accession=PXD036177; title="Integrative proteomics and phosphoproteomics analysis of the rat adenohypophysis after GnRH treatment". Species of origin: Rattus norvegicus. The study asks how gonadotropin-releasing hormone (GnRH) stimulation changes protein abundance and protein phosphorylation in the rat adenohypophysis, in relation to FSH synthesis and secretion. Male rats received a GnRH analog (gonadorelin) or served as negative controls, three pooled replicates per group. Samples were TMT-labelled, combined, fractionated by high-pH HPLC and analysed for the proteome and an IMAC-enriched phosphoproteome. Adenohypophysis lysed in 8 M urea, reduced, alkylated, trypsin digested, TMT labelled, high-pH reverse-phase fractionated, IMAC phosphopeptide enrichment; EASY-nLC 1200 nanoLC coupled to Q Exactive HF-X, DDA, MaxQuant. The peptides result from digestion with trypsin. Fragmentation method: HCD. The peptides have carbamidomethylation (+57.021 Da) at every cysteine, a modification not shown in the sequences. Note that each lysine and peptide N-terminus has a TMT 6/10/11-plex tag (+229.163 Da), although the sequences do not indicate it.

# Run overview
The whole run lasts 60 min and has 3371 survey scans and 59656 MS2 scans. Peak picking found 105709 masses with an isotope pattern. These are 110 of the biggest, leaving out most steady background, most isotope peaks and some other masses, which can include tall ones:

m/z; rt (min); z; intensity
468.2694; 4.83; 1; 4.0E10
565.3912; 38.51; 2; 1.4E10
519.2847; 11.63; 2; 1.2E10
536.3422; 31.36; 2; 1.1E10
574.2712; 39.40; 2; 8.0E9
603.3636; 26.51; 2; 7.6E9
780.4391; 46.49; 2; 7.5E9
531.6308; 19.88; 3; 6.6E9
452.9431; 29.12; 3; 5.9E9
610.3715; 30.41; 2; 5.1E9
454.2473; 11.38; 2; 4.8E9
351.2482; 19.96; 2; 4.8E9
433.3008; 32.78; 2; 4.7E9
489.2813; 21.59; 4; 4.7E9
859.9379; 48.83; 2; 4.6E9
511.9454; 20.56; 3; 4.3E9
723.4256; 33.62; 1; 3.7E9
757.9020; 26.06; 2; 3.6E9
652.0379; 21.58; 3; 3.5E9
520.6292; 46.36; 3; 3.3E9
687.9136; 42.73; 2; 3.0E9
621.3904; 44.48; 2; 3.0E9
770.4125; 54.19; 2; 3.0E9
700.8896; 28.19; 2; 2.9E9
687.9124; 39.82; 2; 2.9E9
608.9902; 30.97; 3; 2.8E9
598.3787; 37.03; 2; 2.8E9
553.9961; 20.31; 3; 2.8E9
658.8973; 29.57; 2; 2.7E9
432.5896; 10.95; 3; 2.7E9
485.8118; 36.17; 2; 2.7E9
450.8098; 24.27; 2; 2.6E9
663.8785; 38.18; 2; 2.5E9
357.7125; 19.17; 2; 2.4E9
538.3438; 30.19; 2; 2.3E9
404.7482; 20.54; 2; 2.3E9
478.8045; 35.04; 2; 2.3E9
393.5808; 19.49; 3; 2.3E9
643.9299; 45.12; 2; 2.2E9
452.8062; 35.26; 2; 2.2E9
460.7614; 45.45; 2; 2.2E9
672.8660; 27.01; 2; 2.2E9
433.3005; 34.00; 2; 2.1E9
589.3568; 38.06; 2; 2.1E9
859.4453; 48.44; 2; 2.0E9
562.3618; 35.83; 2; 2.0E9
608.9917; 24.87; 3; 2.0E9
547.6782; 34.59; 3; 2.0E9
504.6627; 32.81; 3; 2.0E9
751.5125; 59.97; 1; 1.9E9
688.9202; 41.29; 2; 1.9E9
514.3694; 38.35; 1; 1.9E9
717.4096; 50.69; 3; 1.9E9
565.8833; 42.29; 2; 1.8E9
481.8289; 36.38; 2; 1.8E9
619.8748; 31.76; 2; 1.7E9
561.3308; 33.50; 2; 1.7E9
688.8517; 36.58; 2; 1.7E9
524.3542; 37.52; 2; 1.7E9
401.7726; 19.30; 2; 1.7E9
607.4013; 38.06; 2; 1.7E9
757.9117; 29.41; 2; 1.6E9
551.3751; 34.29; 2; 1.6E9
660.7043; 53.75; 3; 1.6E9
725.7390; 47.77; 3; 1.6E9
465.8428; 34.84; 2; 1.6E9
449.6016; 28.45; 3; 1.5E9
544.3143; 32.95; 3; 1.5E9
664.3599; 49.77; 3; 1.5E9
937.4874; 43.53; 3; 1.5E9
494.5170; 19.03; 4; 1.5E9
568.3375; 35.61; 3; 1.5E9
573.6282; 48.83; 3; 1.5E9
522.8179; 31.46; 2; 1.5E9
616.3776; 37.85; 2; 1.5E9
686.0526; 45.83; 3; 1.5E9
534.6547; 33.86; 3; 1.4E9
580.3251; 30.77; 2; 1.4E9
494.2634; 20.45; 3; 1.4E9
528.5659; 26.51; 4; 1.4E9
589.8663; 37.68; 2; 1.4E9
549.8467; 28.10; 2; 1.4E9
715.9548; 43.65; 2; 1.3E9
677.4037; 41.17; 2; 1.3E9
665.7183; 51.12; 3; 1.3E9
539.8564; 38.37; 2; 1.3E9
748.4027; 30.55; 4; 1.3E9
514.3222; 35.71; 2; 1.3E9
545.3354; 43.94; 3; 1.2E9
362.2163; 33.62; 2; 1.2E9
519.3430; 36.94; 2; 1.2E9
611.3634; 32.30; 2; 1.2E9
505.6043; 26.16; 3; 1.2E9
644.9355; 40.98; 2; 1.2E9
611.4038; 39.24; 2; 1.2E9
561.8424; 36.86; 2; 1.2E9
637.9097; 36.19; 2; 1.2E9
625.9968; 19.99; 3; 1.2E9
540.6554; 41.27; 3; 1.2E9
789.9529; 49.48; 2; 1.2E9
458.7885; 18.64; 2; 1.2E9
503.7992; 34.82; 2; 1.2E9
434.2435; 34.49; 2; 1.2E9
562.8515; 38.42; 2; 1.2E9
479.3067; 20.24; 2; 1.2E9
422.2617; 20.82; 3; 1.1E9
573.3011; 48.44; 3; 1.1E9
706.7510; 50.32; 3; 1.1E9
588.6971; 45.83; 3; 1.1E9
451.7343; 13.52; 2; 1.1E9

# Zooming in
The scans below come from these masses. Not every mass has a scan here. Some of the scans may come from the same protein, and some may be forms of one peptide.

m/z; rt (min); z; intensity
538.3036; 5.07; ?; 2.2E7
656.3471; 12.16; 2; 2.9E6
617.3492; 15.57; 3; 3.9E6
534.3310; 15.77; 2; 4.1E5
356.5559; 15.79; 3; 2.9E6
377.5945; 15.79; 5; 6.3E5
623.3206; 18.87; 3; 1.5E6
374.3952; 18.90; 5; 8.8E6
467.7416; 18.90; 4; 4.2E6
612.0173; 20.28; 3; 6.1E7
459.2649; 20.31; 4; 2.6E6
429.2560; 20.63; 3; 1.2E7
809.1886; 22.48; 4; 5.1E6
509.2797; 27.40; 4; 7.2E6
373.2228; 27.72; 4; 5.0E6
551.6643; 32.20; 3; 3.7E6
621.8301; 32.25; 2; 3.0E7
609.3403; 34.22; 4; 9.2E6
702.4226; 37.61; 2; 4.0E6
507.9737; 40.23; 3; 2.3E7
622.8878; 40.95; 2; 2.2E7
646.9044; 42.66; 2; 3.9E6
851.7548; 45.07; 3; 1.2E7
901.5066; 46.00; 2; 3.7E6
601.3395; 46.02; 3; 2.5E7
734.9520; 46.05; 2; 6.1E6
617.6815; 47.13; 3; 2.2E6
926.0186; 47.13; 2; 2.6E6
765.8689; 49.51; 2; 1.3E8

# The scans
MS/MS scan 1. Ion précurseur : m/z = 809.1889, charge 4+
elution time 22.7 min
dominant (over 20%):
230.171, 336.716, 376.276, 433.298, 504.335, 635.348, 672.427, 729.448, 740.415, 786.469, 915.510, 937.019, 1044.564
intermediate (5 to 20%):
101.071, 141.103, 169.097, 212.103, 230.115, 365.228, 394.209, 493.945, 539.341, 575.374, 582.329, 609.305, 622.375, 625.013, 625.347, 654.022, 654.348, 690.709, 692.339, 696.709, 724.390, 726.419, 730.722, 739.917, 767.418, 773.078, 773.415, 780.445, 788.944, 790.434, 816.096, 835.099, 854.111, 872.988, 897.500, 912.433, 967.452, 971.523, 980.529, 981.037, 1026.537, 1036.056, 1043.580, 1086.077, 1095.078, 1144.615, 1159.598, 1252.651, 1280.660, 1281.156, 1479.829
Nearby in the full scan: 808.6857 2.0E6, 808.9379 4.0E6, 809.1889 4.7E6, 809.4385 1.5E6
Proposed sequence: TEGHEEKPLPPAQSQTQEGGPAAGK via the M+2 peak
Posterior probability: 99%
From: Microtubule-associated protein 6 (Map6, Q63560)
Interpreted peaks:
101.071  imm(Q)
141.103  PA-28 internal
169.097  PA internal
212.103  GGP internal
230.115  QT internal
230.171  tag ion
336.716  y5^2
365.228  y6^2
376.276  y1
394.209  PPAQ internal
433.298  y2
493.945  b9^3
504.335  y3
575.374  y4
582.329  b12^3
609.305  PPAQSQ internal
625.013  b13^3
625.347  b13^3 M+1
635.348  b7^2
654.022  b14^3
654.348  b4
672.427  y5
696.709  b15^3
729.448  y6
740.415  b9^2
773.078  b17^3
773.415  b17^3 M+1
786.469  y7
788.944  b10^2
816.096  b18^3
835.099  b19^3
854.111  b20^3
872.988  b12^2
897.500  y8-18
912.433  b6
915.510  y8
937.019  b13^2
971.523  b14-18^2
980.529  b14^2
981.037  b14^2 M+1
1026.537  y9-17
1036.056  b15-17^2
1043.580  y9
1044.564  b15^2
1086.077  b16-18^2
1095.078  b16^2
1144.615  y10
1252.651  b7-17
1280.660  b20^2
1281.156  b20^2 M+1
1479.829  b9

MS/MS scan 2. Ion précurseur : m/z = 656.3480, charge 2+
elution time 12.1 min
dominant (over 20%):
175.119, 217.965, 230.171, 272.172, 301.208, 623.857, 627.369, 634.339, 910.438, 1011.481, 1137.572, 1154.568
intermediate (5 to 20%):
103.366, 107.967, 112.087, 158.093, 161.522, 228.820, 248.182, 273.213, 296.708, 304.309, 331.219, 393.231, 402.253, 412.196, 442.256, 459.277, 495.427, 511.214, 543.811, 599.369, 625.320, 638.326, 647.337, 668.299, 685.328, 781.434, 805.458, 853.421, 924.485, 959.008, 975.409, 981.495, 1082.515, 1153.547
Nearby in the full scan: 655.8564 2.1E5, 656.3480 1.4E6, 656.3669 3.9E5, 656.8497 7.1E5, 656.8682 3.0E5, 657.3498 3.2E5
Proposed sequence: ATGPAPGPSGDR
Posterior probability: 99%
From: Microtubule-associated protein 6 (Map6, Q63560)
Interpreted peaks:
112.087  imm(R-17)
158.093  y1-17
175.119  y1
230.171  tag ion
273.213  a1
301.208  b1
402.253  b2
459.277  b3
511.214  PGPSGD internal
599.369  a5
627.369  b5
647.337  prec-18^2
668.299  y7-17
685.328  y7
781.434  b7
853.421  y9
910.438  y10
1011.481  y11
1137.572  b11

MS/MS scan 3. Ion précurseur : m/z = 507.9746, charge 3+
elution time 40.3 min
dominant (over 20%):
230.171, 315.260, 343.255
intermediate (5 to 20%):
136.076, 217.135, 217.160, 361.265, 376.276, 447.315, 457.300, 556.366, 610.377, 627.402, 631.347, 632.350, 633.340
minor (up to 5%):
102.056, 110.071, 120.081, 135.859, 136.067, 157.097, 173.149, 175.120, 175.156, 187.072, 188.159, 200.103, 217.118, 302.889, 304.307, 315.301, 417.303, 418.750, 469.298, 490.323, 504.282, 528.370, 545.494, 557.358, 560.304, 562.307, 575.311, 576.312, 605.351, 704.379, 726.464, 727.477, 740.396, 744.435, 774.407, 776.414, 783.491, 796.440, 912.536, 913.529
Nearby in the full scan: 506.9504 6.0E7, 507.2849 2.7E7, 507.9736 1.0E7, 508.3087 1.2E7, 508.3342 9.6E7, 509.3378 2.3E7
Proposed sequence: LNVAVGEYAK
Posterior probability: 99%
From: Isoamyl acetate-hydrolyzing esterase 1 homolog (Iah1, Q711G3)
Interpreted peaks:
102.056  imm(E)
136.076  imm(Y)
157.097  VG internal
187.072  GE internal
230.171  tag ion
315.260  a1
343.255  b1
376.276  y1
447.315  y2
457.300  b2
528.370  a3
556.366  b3
610.377  y3
627.402  b4
783.491  b6
796.440  y5
912.536  b7
Looks chimeric with: GLCAIAQAESLR (3+, m/z 506.62): y1 175.120, b3 560.304, y5 575.311, b4 631.347, y7 774.407

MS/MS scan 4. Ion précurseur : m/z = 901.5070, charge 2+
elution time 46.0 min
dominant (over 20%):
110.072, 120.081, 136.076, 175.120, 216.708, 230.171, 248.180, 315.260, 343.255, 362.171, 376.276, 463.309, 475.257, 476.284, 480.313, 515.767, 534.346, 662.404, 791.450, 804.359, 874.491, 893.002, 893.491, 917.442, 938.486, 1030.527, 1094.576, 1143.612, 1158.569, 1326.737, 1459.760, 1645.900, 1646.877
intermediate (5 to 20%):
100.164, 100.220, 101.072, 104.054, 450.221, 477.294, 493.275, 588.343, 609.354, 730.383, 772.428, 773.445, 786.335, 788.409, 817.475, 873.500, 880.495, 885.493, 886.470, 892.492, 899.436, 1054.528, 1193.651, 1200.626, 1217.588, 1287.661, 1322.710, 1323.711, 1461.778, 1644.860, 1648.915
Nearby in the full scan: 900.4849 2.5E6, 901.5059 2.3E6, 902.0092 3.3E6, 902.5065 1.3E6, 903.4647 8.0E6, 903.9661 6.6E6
Proposed sequence: IHEYNVLLDTLSR
Posterior probability: 99%
From: Alpha-2-macroglobulin receptor-associated protein (Lrpap1, Q99068)
Interpreted peaks:
110.072  imm(H)
136.076  imm(Y)
175.120  y1
230.171  tag ion
315.260  a1
343.255  b1
476.284  y4
480.313  b2
493.275  b6^2
609.354  b3
730.383  y12^2
772.428  b4
817.475  y7
886.470  b5
892.492  prec-18^2
893.002  prec-17^2
1193.651  y10
1322.710  y11
1323.711  y11 M+1
1326.737  b9
1459.760  y12

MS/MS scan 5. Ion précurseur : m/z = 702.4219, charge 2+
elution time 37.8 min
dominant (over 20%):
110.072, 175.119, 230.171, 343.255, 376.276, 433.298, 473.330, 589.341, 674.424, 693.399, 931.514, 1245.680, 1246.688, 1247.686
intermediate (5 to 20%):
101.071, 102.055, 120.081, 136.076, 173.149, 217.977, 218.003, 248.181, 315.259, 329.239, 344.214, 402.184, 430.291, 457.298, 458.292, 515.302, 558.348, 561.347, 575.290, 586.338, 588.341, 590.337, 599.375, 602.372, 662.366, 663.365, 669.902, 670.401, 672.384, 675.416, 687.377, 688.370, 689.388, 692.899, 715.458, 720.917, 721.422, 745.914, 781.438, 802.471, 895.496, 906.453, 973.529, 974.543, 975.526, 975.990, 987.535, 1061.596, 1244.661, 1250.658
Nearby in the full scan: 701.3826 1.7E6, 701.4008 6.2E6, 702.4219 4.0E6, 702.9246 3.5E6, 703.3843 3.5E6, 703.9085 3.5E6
Proposed sequence: ISQMIEPK
Posterior probability: 99%
From: RING-type E3 ubiquitin transferase (Dzip3, D4A1V8)
Interpreted peaks:
101.071  imm(Q)
102.055  imm(E)
230.171  tag ion
315.259  a1
343.255  b1
376.276  y1
430.291  b2
473.330  y2
558.348  b3
602.372  y3
689.388  b4
715.458  y4
802.471  b5
931.514  b6
974.543  y6
1061.596  y7

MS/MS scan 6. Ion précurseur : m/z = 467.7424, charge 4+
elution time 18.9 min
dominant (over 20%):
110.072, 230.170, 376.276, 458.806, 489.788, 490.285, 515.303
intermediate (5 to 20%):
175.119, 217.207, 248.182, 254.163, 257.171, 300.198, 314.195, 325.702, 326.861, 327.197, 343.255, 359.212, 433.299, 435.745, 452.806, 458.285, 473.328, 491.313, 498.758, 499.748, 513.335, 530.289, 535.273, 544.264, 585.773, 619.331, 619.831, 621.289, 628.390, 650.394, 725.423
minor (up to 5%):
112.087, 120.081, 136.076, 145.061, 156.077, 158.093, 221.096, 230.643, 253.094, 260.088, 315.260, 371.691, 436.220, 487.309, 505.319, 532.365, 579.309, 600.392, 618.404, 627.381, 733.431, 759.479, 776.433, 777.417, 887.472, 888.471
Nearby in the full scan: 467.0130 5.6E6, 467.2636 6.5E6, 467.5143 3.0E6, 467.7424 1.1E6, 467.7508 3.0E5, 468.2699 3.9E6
Proposed sequence: IFHAGDCGMHHK
Posterior probability: 99%
From: Alpha-1,6-mannosyl-glycoprotein 2-beta-N-acetylglucosaminyltransferase (Mgat2, Q09326)
Interpreted peaks:
110.072  imm(H)
120.081  imm(F)
230.170  tag ion
257.171  y2^2
314.195  b3^2
315.260  a1
325.702  y3^2
343.255  b1
376.276  y1
499.748  y6^2
513.335  y2
544.264  b8^2
585.773  y8^2
621.289  y9^2
627.381  b3
650.394  y3

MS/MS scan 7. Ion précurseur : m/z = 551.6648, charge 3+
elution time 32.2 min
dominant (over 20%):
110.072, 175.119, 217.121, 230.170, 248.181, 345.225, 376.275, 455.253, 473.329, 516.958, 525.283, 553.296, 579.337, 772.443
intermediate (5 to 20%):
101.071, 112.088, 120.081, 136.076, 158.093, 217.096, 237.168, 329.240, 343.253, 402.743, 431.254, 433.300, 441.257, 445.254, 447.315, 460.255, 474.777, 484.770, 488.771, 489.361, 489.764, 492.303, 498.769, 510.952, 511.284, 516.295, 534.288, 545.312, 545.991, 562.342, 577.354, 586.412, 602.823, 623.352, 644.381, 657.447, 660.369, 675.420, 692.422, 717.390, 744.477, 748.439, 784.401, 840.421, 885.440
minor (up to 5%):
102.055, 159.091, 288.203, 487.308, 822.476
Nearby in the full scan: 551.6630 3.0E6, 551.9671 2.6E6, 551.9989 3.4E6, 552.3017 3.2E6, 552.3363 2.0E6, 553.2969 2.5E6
Proposed sequence: LLNSDHSALPK
Posterior probability: 99%
From: Neurobeachin-like 1 (Nbeal1, A0A8I6AQT8)
Interpreted peaks:
110.072  imm(H)
230.170  tag ion
237.168  y2^2
343.253  b1
376.275  y1
455.253  b6^2
473.329  y2
489.764  b7-18^2
498.769  b7^2
525.283  b8-18^2
534.288  b8^2
545.991  prec-17^3
586.412  y3
657.447  y4
744.477  y5
772.443  b5

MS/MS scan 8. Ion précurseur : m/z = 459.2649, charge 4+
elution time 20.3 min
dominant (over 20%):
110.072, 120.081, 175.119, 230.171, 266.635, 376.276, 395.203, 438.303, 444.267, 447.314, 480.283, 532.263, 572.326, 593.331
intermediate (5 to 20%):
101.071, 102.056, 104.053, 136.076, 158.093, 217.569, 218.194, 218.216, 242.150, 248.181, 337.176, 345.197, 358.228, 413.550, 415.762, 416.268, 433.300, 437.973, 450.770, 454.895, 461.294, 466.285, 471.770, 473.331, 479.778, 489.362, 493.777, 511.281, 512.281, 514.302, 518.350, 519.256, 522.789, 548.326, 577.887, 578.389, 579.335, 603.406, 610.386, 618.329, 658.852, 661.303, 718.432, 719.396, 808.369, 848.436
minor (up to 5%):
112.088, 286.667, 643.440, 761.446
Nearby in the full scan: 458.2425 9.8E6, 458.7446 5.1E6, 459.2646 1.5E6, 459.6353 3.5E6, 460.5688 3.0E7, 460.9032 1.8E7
Proposed sequence: EKNEPEMAAK
Posterior probability: 99%
From: Alpha-2-macroglobulin receptor-associated protein (Lrpap1, Q99068)
Interpreted peaks:
102.056  imm(E)
104.053  imm(M)
230.171  tag ion
376.276  y1
415.762  b3^2
447.314  y2
471.770  b4-17^2
480.283  b4^2
518.350  y3
593.331  b6^2
658.852  b7^2

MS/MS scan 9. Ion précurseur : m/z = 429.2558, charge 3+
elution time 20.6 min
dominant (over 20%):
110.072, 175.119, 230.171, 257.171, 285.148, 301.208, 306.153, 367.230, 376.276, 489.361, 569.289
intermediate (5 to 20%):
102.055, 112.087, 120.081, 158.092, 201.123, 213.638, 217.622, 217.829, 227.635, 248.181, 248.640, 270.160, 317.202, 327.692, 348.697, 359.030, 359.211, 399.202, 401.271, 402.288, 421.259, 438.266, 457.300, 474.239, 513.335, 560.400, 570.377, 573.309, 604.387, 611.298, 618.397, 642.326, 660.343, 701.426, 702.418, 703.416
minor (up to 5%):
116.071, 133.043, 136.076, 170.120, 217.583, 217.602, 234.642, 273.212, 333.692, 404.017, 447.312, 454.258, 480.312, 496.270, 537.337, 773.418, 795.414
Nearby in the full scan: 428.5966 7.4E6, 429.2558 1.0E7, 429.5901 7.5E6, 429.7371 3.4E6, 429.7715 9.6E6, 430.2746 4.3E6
Proposed sequence: SHDIDLK
Posterior probability: 99%
From: Beta 3-glucosyltransferase (B3glct, A0ABK0LW29)
Interpreted peaks:
110.072  imm(H)
227.635  b2^2
230.171  tag ion
285.148  b3^2
317.202  b1
376.276  y1
399.202  b5^2
454.258  b2
489.361  y2
569.289  b3
604.387  y3

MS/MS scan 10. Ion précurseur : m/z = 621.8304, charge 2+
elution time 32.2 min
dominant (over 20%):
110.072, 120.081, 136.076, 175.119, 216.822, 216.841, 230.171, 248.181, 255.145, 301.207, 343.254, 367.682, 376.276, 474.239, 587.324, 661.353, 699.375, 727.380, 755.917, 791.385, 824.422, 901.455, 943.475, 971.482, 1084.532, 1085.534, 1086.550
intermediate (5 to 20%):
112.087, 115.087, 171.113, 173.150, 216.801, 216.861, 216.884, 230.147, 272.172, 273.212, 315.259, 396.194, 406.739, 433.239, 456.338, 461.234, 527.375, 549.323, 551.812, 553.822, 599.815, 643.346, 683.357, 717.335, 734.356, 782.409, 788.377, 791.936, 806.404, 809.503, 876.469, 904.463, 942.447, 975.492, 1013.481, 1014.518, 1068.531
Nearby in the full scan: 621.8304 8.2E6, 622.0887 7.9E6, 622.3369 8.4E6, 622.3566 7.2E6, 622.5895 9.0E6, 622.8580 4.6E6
Proposed sequence: ACVTYFPR
Posterior probability: 99%
From: Proline-, glutamic acid- and leucine-rich protein 1 (Pelp1, Q56B11)
Interpreted peaks:
112.087  imm(R-17)
120.081  imm(F)
136.076  imm(Y)
175.119  y1
230.171  tag ion
255.145  y2-17
272.172  y2
273.212  a1
301.207  b1
433.239  a2
461.234  b2
643.346  b4-18
661.353  b4
683.357  y5
782.409  y6
806.404  b5-18
824.422  b5
942.447  y7
971.482  b6
1068.531  b7

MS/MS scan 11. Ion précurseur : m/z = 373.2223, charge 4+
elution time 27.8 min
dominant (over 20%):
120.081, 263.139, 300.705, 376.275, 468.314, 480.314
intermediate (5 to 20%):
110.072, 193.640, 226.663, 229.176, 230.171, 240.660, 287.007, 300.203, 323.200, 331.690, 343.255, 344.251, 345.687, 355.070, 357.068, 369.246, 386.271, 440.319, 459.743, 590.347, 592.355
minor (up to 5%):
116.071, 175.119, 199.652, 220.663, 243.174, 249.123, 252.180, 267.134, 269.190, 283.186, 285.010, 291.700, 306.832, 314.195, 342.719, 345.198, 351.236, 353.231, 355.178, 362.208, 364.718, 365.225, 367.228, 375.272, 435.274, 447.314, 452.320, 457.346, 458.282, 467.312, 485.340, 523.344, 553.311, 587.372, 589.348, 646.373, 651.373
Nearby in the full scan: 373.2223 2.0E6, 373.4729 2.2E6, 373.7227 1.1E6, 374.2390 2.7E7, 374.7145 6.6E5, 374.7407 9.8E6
Proposed sequence: HWHIDPVK
Posterior probability: 90%
From: Beta 3-glucosyltransferase (B3glct, A0ABK0LW29)
Interpreted peaks:
110.072  imm(H)
230.171  tag ion
306.832  b5^3
345.687  b3^2
367.228  b1
376.275  y1
459.743  b5^2
553.311  b2

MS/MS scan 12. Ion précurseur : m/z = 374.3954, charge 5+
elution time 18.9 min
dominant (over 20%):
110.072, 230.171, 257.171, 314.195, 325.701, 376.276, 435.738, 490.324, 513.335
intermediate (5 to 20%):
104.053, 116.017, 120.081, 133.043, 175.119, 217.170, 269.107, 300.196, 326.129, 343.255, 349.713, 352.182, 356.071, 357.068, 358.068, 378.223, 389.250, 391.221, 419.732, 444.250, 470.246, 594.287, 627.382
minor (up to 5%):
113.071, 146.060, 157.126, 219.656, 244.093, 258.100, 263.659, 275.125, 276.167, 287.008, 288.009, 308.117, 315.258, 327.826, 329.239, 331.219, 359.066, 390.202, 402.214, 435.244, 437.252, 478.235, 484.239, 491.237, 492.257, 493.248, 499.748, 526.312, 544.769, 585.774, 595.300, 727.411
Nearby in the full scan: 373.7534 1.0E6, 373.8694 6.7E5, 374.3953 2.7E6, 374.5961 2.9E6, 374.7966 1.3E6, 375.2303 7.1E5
The same neutral mass as scan 6, in a different charge state and at about the same time. Recurring here: that scan's b3, b3^2, y1, y2, y2^2, y3^2, y6^2 and y8^2.
Proposed sequence: IFHAGDCGMHHK
Posterior probability: 99%
From: Alpha-1,6-mannosyl-glycoprotein 2-beta-N-acetylglucosaminyltransferase (Mgat2, Q09326)
Interpreted peaks:
104.053  imm(M)
110.072  imm(H)
120.081  imm(F)
133.043  imm(C(cam))
230.171  tag ion
244.093  AGD internal
257.171  y2^2
269.107  MH internal
275.125  HH internal
314.195  b3^2
315.258  a1
325.701  y3^2
326.129  GMH internal
343.255  b1
349.713  b4^2
376.276  y1
378.223  b5^2
391.221  y4^2
419.732  y5^2
435.738  b6^2
490.324  b2
491.237  y6-17^2
499.748  y6^2
513.335  y2
585.774  y8^2
627.382  b3

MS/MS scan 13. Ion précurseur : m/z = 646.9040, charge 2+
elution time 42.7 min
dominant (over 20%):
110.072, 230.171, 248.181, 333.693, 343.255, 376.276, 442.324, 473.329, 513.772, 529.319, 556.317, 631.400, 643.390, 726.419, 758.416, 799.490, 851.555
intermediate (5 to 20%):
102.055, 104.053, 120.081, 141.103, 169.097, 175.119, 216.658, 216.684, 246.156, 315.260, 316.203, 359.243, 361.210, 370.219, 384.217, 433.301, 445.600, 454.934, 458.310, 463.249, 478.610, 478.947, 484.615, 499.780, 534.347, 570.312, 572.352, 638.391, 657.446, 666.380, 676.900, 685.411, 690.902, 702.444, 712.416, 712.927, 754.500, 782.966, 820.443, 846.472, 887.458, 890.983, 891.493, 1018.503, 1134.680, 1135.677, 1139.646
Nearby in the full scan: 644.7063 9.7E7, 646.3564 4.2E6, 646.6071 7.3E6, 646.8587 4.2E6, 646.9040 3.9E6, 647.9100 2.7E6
Proposed sequence: AFENIIK
Posterior probability: 45%
Alternative assignments: another sequence or form (55%)
From: Interferon-induced GTP-binding protein Mx1 (Mx1, P18588), if the peptide is right
Interpreted peaks:
102.055  imm(E)
120.081  imm(F)
230.171  tag ion
359.243  y1-17
376.276  y1
638.391  prec-17^2

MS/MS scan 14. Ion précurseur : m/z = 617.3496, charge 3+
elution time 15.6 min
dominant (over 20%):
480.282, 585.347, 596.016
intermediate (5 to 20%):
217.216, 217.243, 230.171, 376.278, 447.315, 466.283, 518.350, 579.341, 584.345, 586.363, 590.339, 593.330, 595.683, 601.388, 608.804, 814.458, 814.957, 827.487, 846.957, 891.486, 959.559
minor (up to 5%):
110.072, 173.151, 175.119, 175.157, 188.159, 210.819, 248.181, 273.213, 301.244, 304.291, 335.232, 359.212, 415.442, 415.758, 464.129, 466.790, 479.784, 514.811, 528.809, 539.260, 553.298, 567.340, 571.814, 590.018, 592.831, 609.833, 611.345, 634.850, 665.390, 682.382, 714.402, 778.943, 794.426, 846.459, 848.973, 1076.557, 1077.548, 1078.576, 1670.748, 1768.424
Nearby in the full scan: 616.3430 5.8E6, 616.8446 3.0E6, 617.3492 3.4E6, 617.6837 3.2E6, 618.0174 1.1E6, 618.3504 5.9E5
Compared with scan 8, the neutral mass is about 16.00 Da heavier. The peaks in common include that scan's b3^2, b4^2, b6^2, y1, y2 and y3.
Proposed sequence: EKNEPEM[Oxidation]AAK
Posterior probability: 99%
From: Alpha-2-macroglobulin receptor-associated protein (Lrpap1, Q99068)
Interpreted peaks:
230.171  tag ion
359.212  b1
376.278  y1
415.758  b3^2
447.315  y2
480.282  b4^2
518.350  y3
528.809  b5^2
593.330  b6^2
596.016  prec-64^3
601.388  y4-64
611.345  prec-18^3
665.390  y4
794.426  y5
827.487  y6-64
891.486  y6
959.559  b4

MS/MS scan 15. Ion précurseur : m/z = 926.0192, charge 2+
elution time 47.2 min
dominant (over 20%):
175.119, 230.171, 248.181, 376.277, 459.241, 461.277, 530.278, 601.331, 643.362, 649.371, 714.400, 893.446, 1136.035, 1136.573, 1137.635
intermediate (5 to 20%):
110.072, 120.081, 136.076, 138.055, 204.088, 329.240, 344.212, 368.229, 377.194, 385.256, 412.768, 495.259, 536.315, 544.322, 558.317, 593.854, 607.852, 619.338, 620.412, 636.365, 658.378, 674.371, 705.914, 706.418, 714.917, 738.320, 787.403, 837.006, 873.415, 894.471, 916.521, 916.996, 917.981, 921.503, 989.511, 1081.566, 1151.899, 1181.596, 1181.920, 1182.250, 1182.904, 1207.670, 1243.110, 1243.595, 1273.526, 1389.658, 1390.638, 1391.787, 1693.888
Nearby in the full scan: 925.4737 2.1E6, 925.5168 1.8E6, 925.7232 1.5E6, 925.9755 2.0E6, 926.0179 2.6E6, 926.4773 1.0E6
Proposed sequence: NDALAPPLLDSEPLR via the M+1 peak
Posterior probability: 99%
From: Alpha-1,6-mannosyl-glycoprotein 2-beta-N-acetylglucosaminyltransferase (Mgat2, Q09326)
Interpreted peaks:
175.119  y1
230.171  tag ion
344.212  b1
368.229  y3-17
385.256  y3
459.241  b2
530.278  b3
601.331  y5
643.362  b4
714.400  b5
916.996  prec-17^2
1207.670  y11
1391.787  y13

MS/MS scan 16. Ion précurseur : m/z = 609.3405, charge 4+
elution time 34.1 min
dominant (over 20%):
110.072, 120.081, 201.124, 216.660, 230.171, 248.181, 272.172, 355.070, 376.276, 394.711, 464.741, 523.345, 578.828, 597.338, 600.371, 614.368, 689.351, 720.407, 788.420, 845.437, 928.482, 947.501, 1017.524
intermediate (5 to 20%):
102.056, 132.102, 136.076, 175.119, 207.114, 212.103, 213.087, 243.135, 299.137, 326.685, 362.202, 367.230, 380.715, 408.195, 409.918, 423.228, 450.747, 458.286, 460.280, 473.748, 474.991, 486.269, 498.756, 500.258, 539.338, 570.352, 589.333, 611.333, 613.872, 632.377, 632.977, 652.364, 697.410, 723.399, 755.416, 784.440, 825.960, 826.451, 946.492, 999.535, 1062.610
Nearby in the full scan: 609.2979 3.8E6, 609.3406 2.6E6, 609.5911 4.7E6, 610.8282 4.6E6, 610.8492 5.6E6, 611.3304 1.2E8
Proposed sequence: HLGDAFKPDPNSSSFK
Posterior probability: 99%
From: TNF receptor-associated factor (Traf3, A0A0G2K7X2)
Interpreted peaks:
110.072  imm(H)
120.081  imm(F)
230.171  tag ion
299.137  PNS internal
326.685  b4^2
362.202  b5^2
367.230  b1
376.276  y1
409.918  b7^3
523.345  y2
614.368  b7^2
652.364  b4
697.410  y4
720.407  b9^2
723.399  b5
784.440  y5
825.960  b11^2
947.501  b14-18^2

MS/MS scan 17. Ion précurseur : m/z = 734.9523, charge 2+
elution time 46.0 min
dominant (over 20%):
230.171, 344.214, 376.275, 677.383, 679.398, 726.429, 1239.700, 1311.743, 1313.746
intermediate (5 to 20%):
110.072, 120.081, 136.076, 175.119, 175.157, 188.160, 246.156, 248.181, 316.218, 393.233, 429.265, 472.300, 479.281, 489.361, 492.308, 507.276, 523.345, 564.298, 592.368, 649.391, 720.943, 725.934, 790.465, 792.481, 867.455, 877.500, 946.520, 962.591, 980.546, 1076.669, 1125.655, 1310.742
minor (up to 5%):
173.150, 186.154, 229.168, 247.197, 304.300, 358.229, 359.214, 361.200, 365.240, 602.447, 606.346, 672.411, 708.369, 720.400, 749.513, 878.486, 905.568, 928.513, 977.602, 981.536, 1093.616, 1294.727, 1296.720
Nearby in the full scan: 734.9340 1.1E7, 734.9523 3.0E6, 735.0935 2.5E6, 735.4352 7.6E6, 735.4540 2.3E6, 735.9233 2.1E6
Proposed sequence: YVNNFILK
Posterior probability: 99%
From: Kelch-like 9 (Drosophila) (Klhl9, B5DEL5)
Interpreted peaks:
120.081  imm(F)
136.076  imm(Y)
230.171  tag ion
365.240  a1
376.275  y1
393.233  b1
489.361  y2
492.308  b2
602.447  y3
606.346  b3
720.400  b4
725.934  prec-18^2
726.429  prec-17^2
749.513  y4
867.455  b5
977.602  y6
980.546  b6
1076.669  y7
1093.616  b7

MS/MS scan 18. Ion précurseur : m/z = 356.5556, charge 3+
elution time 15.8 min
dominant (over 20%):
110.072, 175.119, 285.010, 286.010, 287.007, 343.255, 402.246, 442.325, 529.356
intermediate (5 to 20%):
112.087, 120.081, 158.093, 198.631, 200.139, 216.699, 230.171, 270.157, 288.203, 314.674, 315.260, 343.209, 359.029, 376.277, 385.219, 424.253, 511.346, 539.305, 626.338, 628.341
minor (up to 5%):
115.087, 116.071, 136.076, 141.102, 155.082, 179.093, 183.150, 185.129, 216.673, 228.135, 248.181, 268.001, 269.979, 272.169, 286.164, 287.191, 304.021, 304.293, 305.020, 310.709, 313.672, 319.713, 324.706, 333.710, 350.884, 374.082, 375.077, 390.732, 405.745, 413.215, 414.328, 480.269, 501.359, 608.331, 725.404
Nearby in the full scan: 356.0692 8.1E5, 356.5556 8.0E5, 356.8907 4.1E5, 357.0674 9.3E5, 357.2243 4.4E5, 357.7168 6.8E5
Proposed sequence: LVSHNIR
Posterior probability: 99%
From: Neurobeachin-like 1 (Nbeal1, A0A8I6AQT8)
Interpreted peaks:
110.072  imm(H)
112.087  imm(R-17)
158.093  y1-17
175.119  y1
200.139  NI-28 internal
228.135  NI internal
230.171  tag ion
270.157  y4^2
288.203  y2
313.672  y5^2
315.260  a1
324.706  b4-18^2
333.710  b4^2
343.255  b1
350.884  prec-17^3
385.219  y3-17
390.732  b5^2
402.246  y3
414.328  a2
442.325  b2
501.359  a3
511.346  b3-18
529.356  b3
539.305  y4
608.331  y5-18
626.338  y5
725.404  y6

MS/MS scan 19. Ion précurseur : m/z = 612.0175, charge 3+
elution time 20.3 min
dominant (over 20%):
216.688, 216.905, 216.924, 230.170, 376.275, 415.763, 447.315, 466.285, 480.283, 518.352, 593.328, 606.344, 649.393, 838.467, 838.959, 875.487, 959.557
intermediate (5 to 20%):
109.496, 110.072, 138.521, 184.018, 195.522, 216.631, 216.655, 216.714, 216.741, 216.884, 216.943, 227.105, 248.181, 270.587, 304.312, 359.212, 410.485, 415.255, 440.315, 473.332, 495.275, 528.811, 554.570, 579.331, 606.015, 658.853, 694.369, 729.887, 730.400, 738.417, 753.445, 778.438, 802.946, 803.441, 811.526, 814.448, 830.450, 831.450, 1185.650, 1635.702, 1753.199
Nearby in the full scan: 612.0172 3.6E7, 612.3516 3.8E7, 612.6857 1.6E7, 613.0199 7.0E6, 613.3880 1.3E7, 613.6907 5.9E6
Same neutral mass as scan 8, at another charge and at about the same time. Recurring here: scan 8's b3^2, b4^2, b6^2, b7^2, y1, y2 and y3.
Proposed sequence: EKNEPEMAAK
Posterior probability: 99%
From: Alpha-2-macroglobulin receptor-associated protein (Lrpap1, Q99068)
Interpreted peaks:
230.170  tag ion
359.212  b1
376.275  y1
415.763  b3^2
447.315  y2
480.283  b4^2
518.352  y3
528.811  b5^2
593.328  b6^2
606.015  prec-18^3
606.344  prec-17^3
649.393  y4
658.853  b7^2
694.369  b8^2
729.887  b9^2
738.417  y9^2
778.438  y5
875.487  y6
959.557  b4
1185.650  b6

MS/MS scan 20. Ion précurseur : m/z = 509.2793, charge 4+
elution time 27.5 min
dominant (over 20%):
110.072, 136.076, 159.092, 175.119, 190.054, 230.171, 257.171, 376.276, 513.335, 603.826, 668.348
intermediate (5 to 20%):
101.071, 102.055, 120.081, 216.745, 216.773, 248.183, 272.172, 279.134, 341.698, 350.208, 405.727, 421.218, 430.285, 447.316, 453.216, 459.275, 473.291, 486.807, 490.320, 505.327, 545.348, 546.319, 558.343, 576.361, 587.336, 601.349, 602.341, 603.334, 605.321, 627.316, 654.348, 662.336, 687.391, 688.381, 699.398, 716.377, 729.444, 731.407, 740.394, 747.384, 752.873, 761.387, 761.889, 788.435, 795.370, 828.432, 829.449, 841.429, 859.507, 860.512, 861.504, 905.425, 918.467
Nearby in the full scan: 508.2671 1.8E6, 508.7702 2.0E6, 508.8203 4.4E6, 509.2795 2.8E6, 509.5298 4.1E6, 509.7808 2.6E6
Proposed sequence: YDPEKDEWHK
Posterior probability: 99%
From: Kelch-like 9 (Drosophila) (Klhl9, B5DEL5)
Interpreted peaks:
102.055  imm(E)
110.072  imm(H)
136.076  imm(Y)
159.092  imm(W)
230.171  tag ion
257.171  y2^2
341.698  y3-17^2
350.208  y3^2
376.276  y1
405.727  y4-18^2
473.291  KD internal
513.335  y2
546.319  b5^2
602.341  EKD internal
603.826  b6^2
605.321  b3
668.348  b7^2
752.873  b8-17^2
761.387  b8^2
761.889  b8^2 M+1
828.432  PEKDE internal

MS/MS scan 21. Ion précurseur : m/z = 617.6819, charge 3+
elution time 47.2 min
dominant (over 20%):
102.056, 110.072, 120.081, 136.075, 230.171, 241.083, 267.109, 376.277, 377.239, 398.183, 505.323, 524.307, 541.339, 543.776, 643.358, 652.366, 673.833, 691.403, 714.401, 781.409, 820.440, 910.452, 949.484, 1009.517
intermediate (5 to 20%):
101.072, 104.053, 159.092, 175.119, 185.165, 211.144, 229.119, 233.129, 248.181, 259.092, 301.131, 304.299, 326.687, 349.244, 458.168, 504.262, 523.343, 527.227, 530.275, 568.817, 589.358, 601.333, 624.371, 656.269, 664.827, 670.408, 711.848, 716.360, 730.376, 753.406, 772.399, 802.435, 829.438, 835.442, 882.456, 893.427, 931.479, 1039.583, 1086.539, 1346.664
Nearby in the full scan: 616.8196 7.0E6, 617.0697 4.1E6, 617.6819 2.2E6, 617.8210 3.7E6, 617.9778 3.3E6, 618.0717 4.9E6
Proposed sequence: NDALAPPLLDSEPLR via the M+1 peak
Posterior probability: 90%
From: Alpha-1,6-mannosyl-glycoprotein 2-beta-N-acetylglucosaminyltransferase (Mgat2, Q09326)
Interpreted peaks:
102.056  imm(E)
175.119  y1
230.171  tag ion
530.275  b3
568.817  y10^2
601.333  y5
643.358  b4
652.366  y12-17^2
714.401  b5
716.360  y6
829.438  y7
1039.583  y9

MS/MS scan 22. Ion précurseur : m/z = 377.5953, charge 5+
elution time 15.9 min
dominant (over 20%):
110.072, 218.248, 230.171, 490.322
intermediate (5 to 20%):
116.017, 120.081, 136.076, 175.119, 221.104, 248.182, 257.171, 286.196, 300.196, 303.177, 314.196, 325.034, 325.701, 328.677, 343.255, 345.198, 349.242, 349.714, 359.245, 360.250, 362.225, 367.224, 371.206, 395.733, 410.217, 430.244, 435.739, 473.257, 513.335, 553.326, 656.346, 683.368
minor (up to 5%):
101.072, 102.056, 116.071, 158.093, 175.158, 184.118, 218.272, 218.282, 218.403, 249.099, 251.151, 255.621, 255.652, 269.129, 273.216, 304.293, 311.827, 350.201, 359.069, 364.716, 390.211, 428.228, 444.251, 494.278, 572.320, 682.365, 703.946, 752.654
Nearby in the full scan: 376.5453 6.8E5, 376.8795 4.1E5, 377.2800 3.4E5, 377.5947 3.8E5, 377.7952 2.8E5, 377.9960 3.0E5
Compared with scan 12, this peptide measures about 16.00 Da heavier. The peaks in common include that scan's b1, b2, b3^2, b4^2, b6^2, y2, y2^2 and y3^2.
Proposed sequence: IFHAGDCGM[Oxidation]HHK
Posterior probability: 99%
From: Alpha-1,6-mannosyl-glycoprotein 2-beta-N-acetylglucosaminyltransferase (Mgat2, Q09326)
Interpreted peaks:
110.072  imm(H)
120.081  imm(F)
230.171  tag ion
257.171  y2^2
314.196  b3^2
325.701  y3^2
343.255  b1
349.714  b4^2
359.245  y1-17
435.739  b6^2
490.322  b2
513.335  y2

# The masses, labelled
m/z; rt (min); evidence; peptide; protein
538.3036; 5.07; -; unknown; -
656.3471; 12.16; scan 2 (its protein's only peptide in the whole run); ATGPAPGPSGDR; Map6 (rests on one peptide)
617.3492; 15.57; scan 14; EKNEPEM[Oxidation]AAK; Lrpap1
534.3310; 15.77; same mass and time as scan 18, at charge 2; LVSHNIR; Nbeal1
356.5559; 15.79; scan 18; LVSHNIR; Nbeal1
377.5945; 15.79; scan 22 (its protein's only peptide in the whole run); IFHAGDCGM[Oxidation]HHK; Mgat2 (rests on one peptide)
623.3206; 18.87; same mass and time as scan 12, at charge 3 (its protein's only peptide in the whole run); IFHAGDCGMHHK; Mgat2 (rests on one peptide)
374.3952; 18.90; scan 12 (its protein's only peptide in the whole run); IFHAGDCGMHHK; Mgat2 (rests on one peptide)
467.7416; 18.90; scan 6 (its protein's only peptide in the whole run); IFHAGDCGMHHK; Mgat2 (rests on one peptide)
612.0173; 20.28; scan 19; EKNEPEMAAK; Lrpap1
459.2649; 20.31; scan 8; EKNEPEMAAK; Lrpap1
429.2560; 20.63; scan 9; SHDIDLK; B3glct
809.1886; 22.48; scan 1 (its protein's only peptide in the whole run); TEGHEEKPLPPAQSQTQEGGPAAGK via the M+2 peak; Map6 (rests on one peptide)
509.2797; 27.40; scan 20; YDPEKDEWHK; Klhl9
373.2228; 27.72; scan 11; HWHIDPVK; B3glct
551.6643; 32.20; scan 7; LLNSDHSALPK; Nbeal1
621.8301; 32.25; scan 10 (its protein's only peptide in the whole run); ACVTYFPR; Pelp1 (rests on one peptide)
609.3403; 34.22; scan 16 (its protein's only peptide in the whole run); HLGDAFKPDPNSSSFK; Traf3 (rests on one peptide)
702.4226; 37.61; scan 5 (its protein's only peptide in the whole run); ISQMIEPK; Dzip3 (rests on one peptide)
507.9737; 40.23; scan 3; LNVAVGEYAK; Iah1
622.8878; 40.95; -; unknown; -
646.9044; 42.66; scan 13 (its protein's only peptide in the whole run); AFENIIK (only a guess); Mx1, if the peptide is right (rests on one peptide)
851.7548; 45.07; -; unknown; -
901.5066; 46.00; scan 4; IHEYNVLLDTLSR; Lrpap1
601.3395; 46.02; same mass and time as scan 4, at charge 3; IHEYNVLLDTLSR; Lrpap1
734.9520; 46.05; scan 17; YVNNFILK; Klhl9
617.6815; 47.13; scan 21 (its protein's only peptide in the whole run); NDALAPPLLDSEPLR via the M+1 peak; Mgat2 (rests on one peptide)
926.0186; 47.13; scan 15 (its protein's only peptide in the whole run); NDALAPPLLDSEPLR via the M+1 peak; Mgat2 (rests on one peptide)
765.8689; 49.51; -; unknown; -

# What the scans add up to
- Scans 1 and 2: 2 peptides of Microtubule-associated protein 6 (Map6, Q63560). These scans cover residues 78-89 and 248-272 of its 952 residues.
- Scans 4, 8, 14 and 19: 2 peptides of Alpha-2-macroglobulin receptor-associated protein (Lrpap1, Q99068). These scans cover residues 41-50 and 186-198 of its 360 residues.
- Scans 6, 12, 15, 21 and 22: 2 peptides of Alpha-1,6-mannosyl-glycoprotein 2-beta-N-acetylglucosaminyltransferase (Mgat2, Q09326). These scans cover residues 34-48 and 367-378 of its 442 residues.
- Scans 7 and 18: 2 peptides of Neurobeachin-like 1 (Nbeal1, A0A8I6AQT8). These scans cover residues 301-311 and 2456-2462 of its 2717 residues.
- Scans 9 and 11: 2 peptides of Beta 3-glucosyltransferase (B3glct, A0ABK0LW29). These scans cover residues 125-131 and 540-547 of its 573 residues.
- Scans 17 and 20: 2 peptides of Kelch-like 9 (Drosophila) (Klhl9, B5DEL5). These scans cover residues 172-179 and 567-576 of its 617 residues.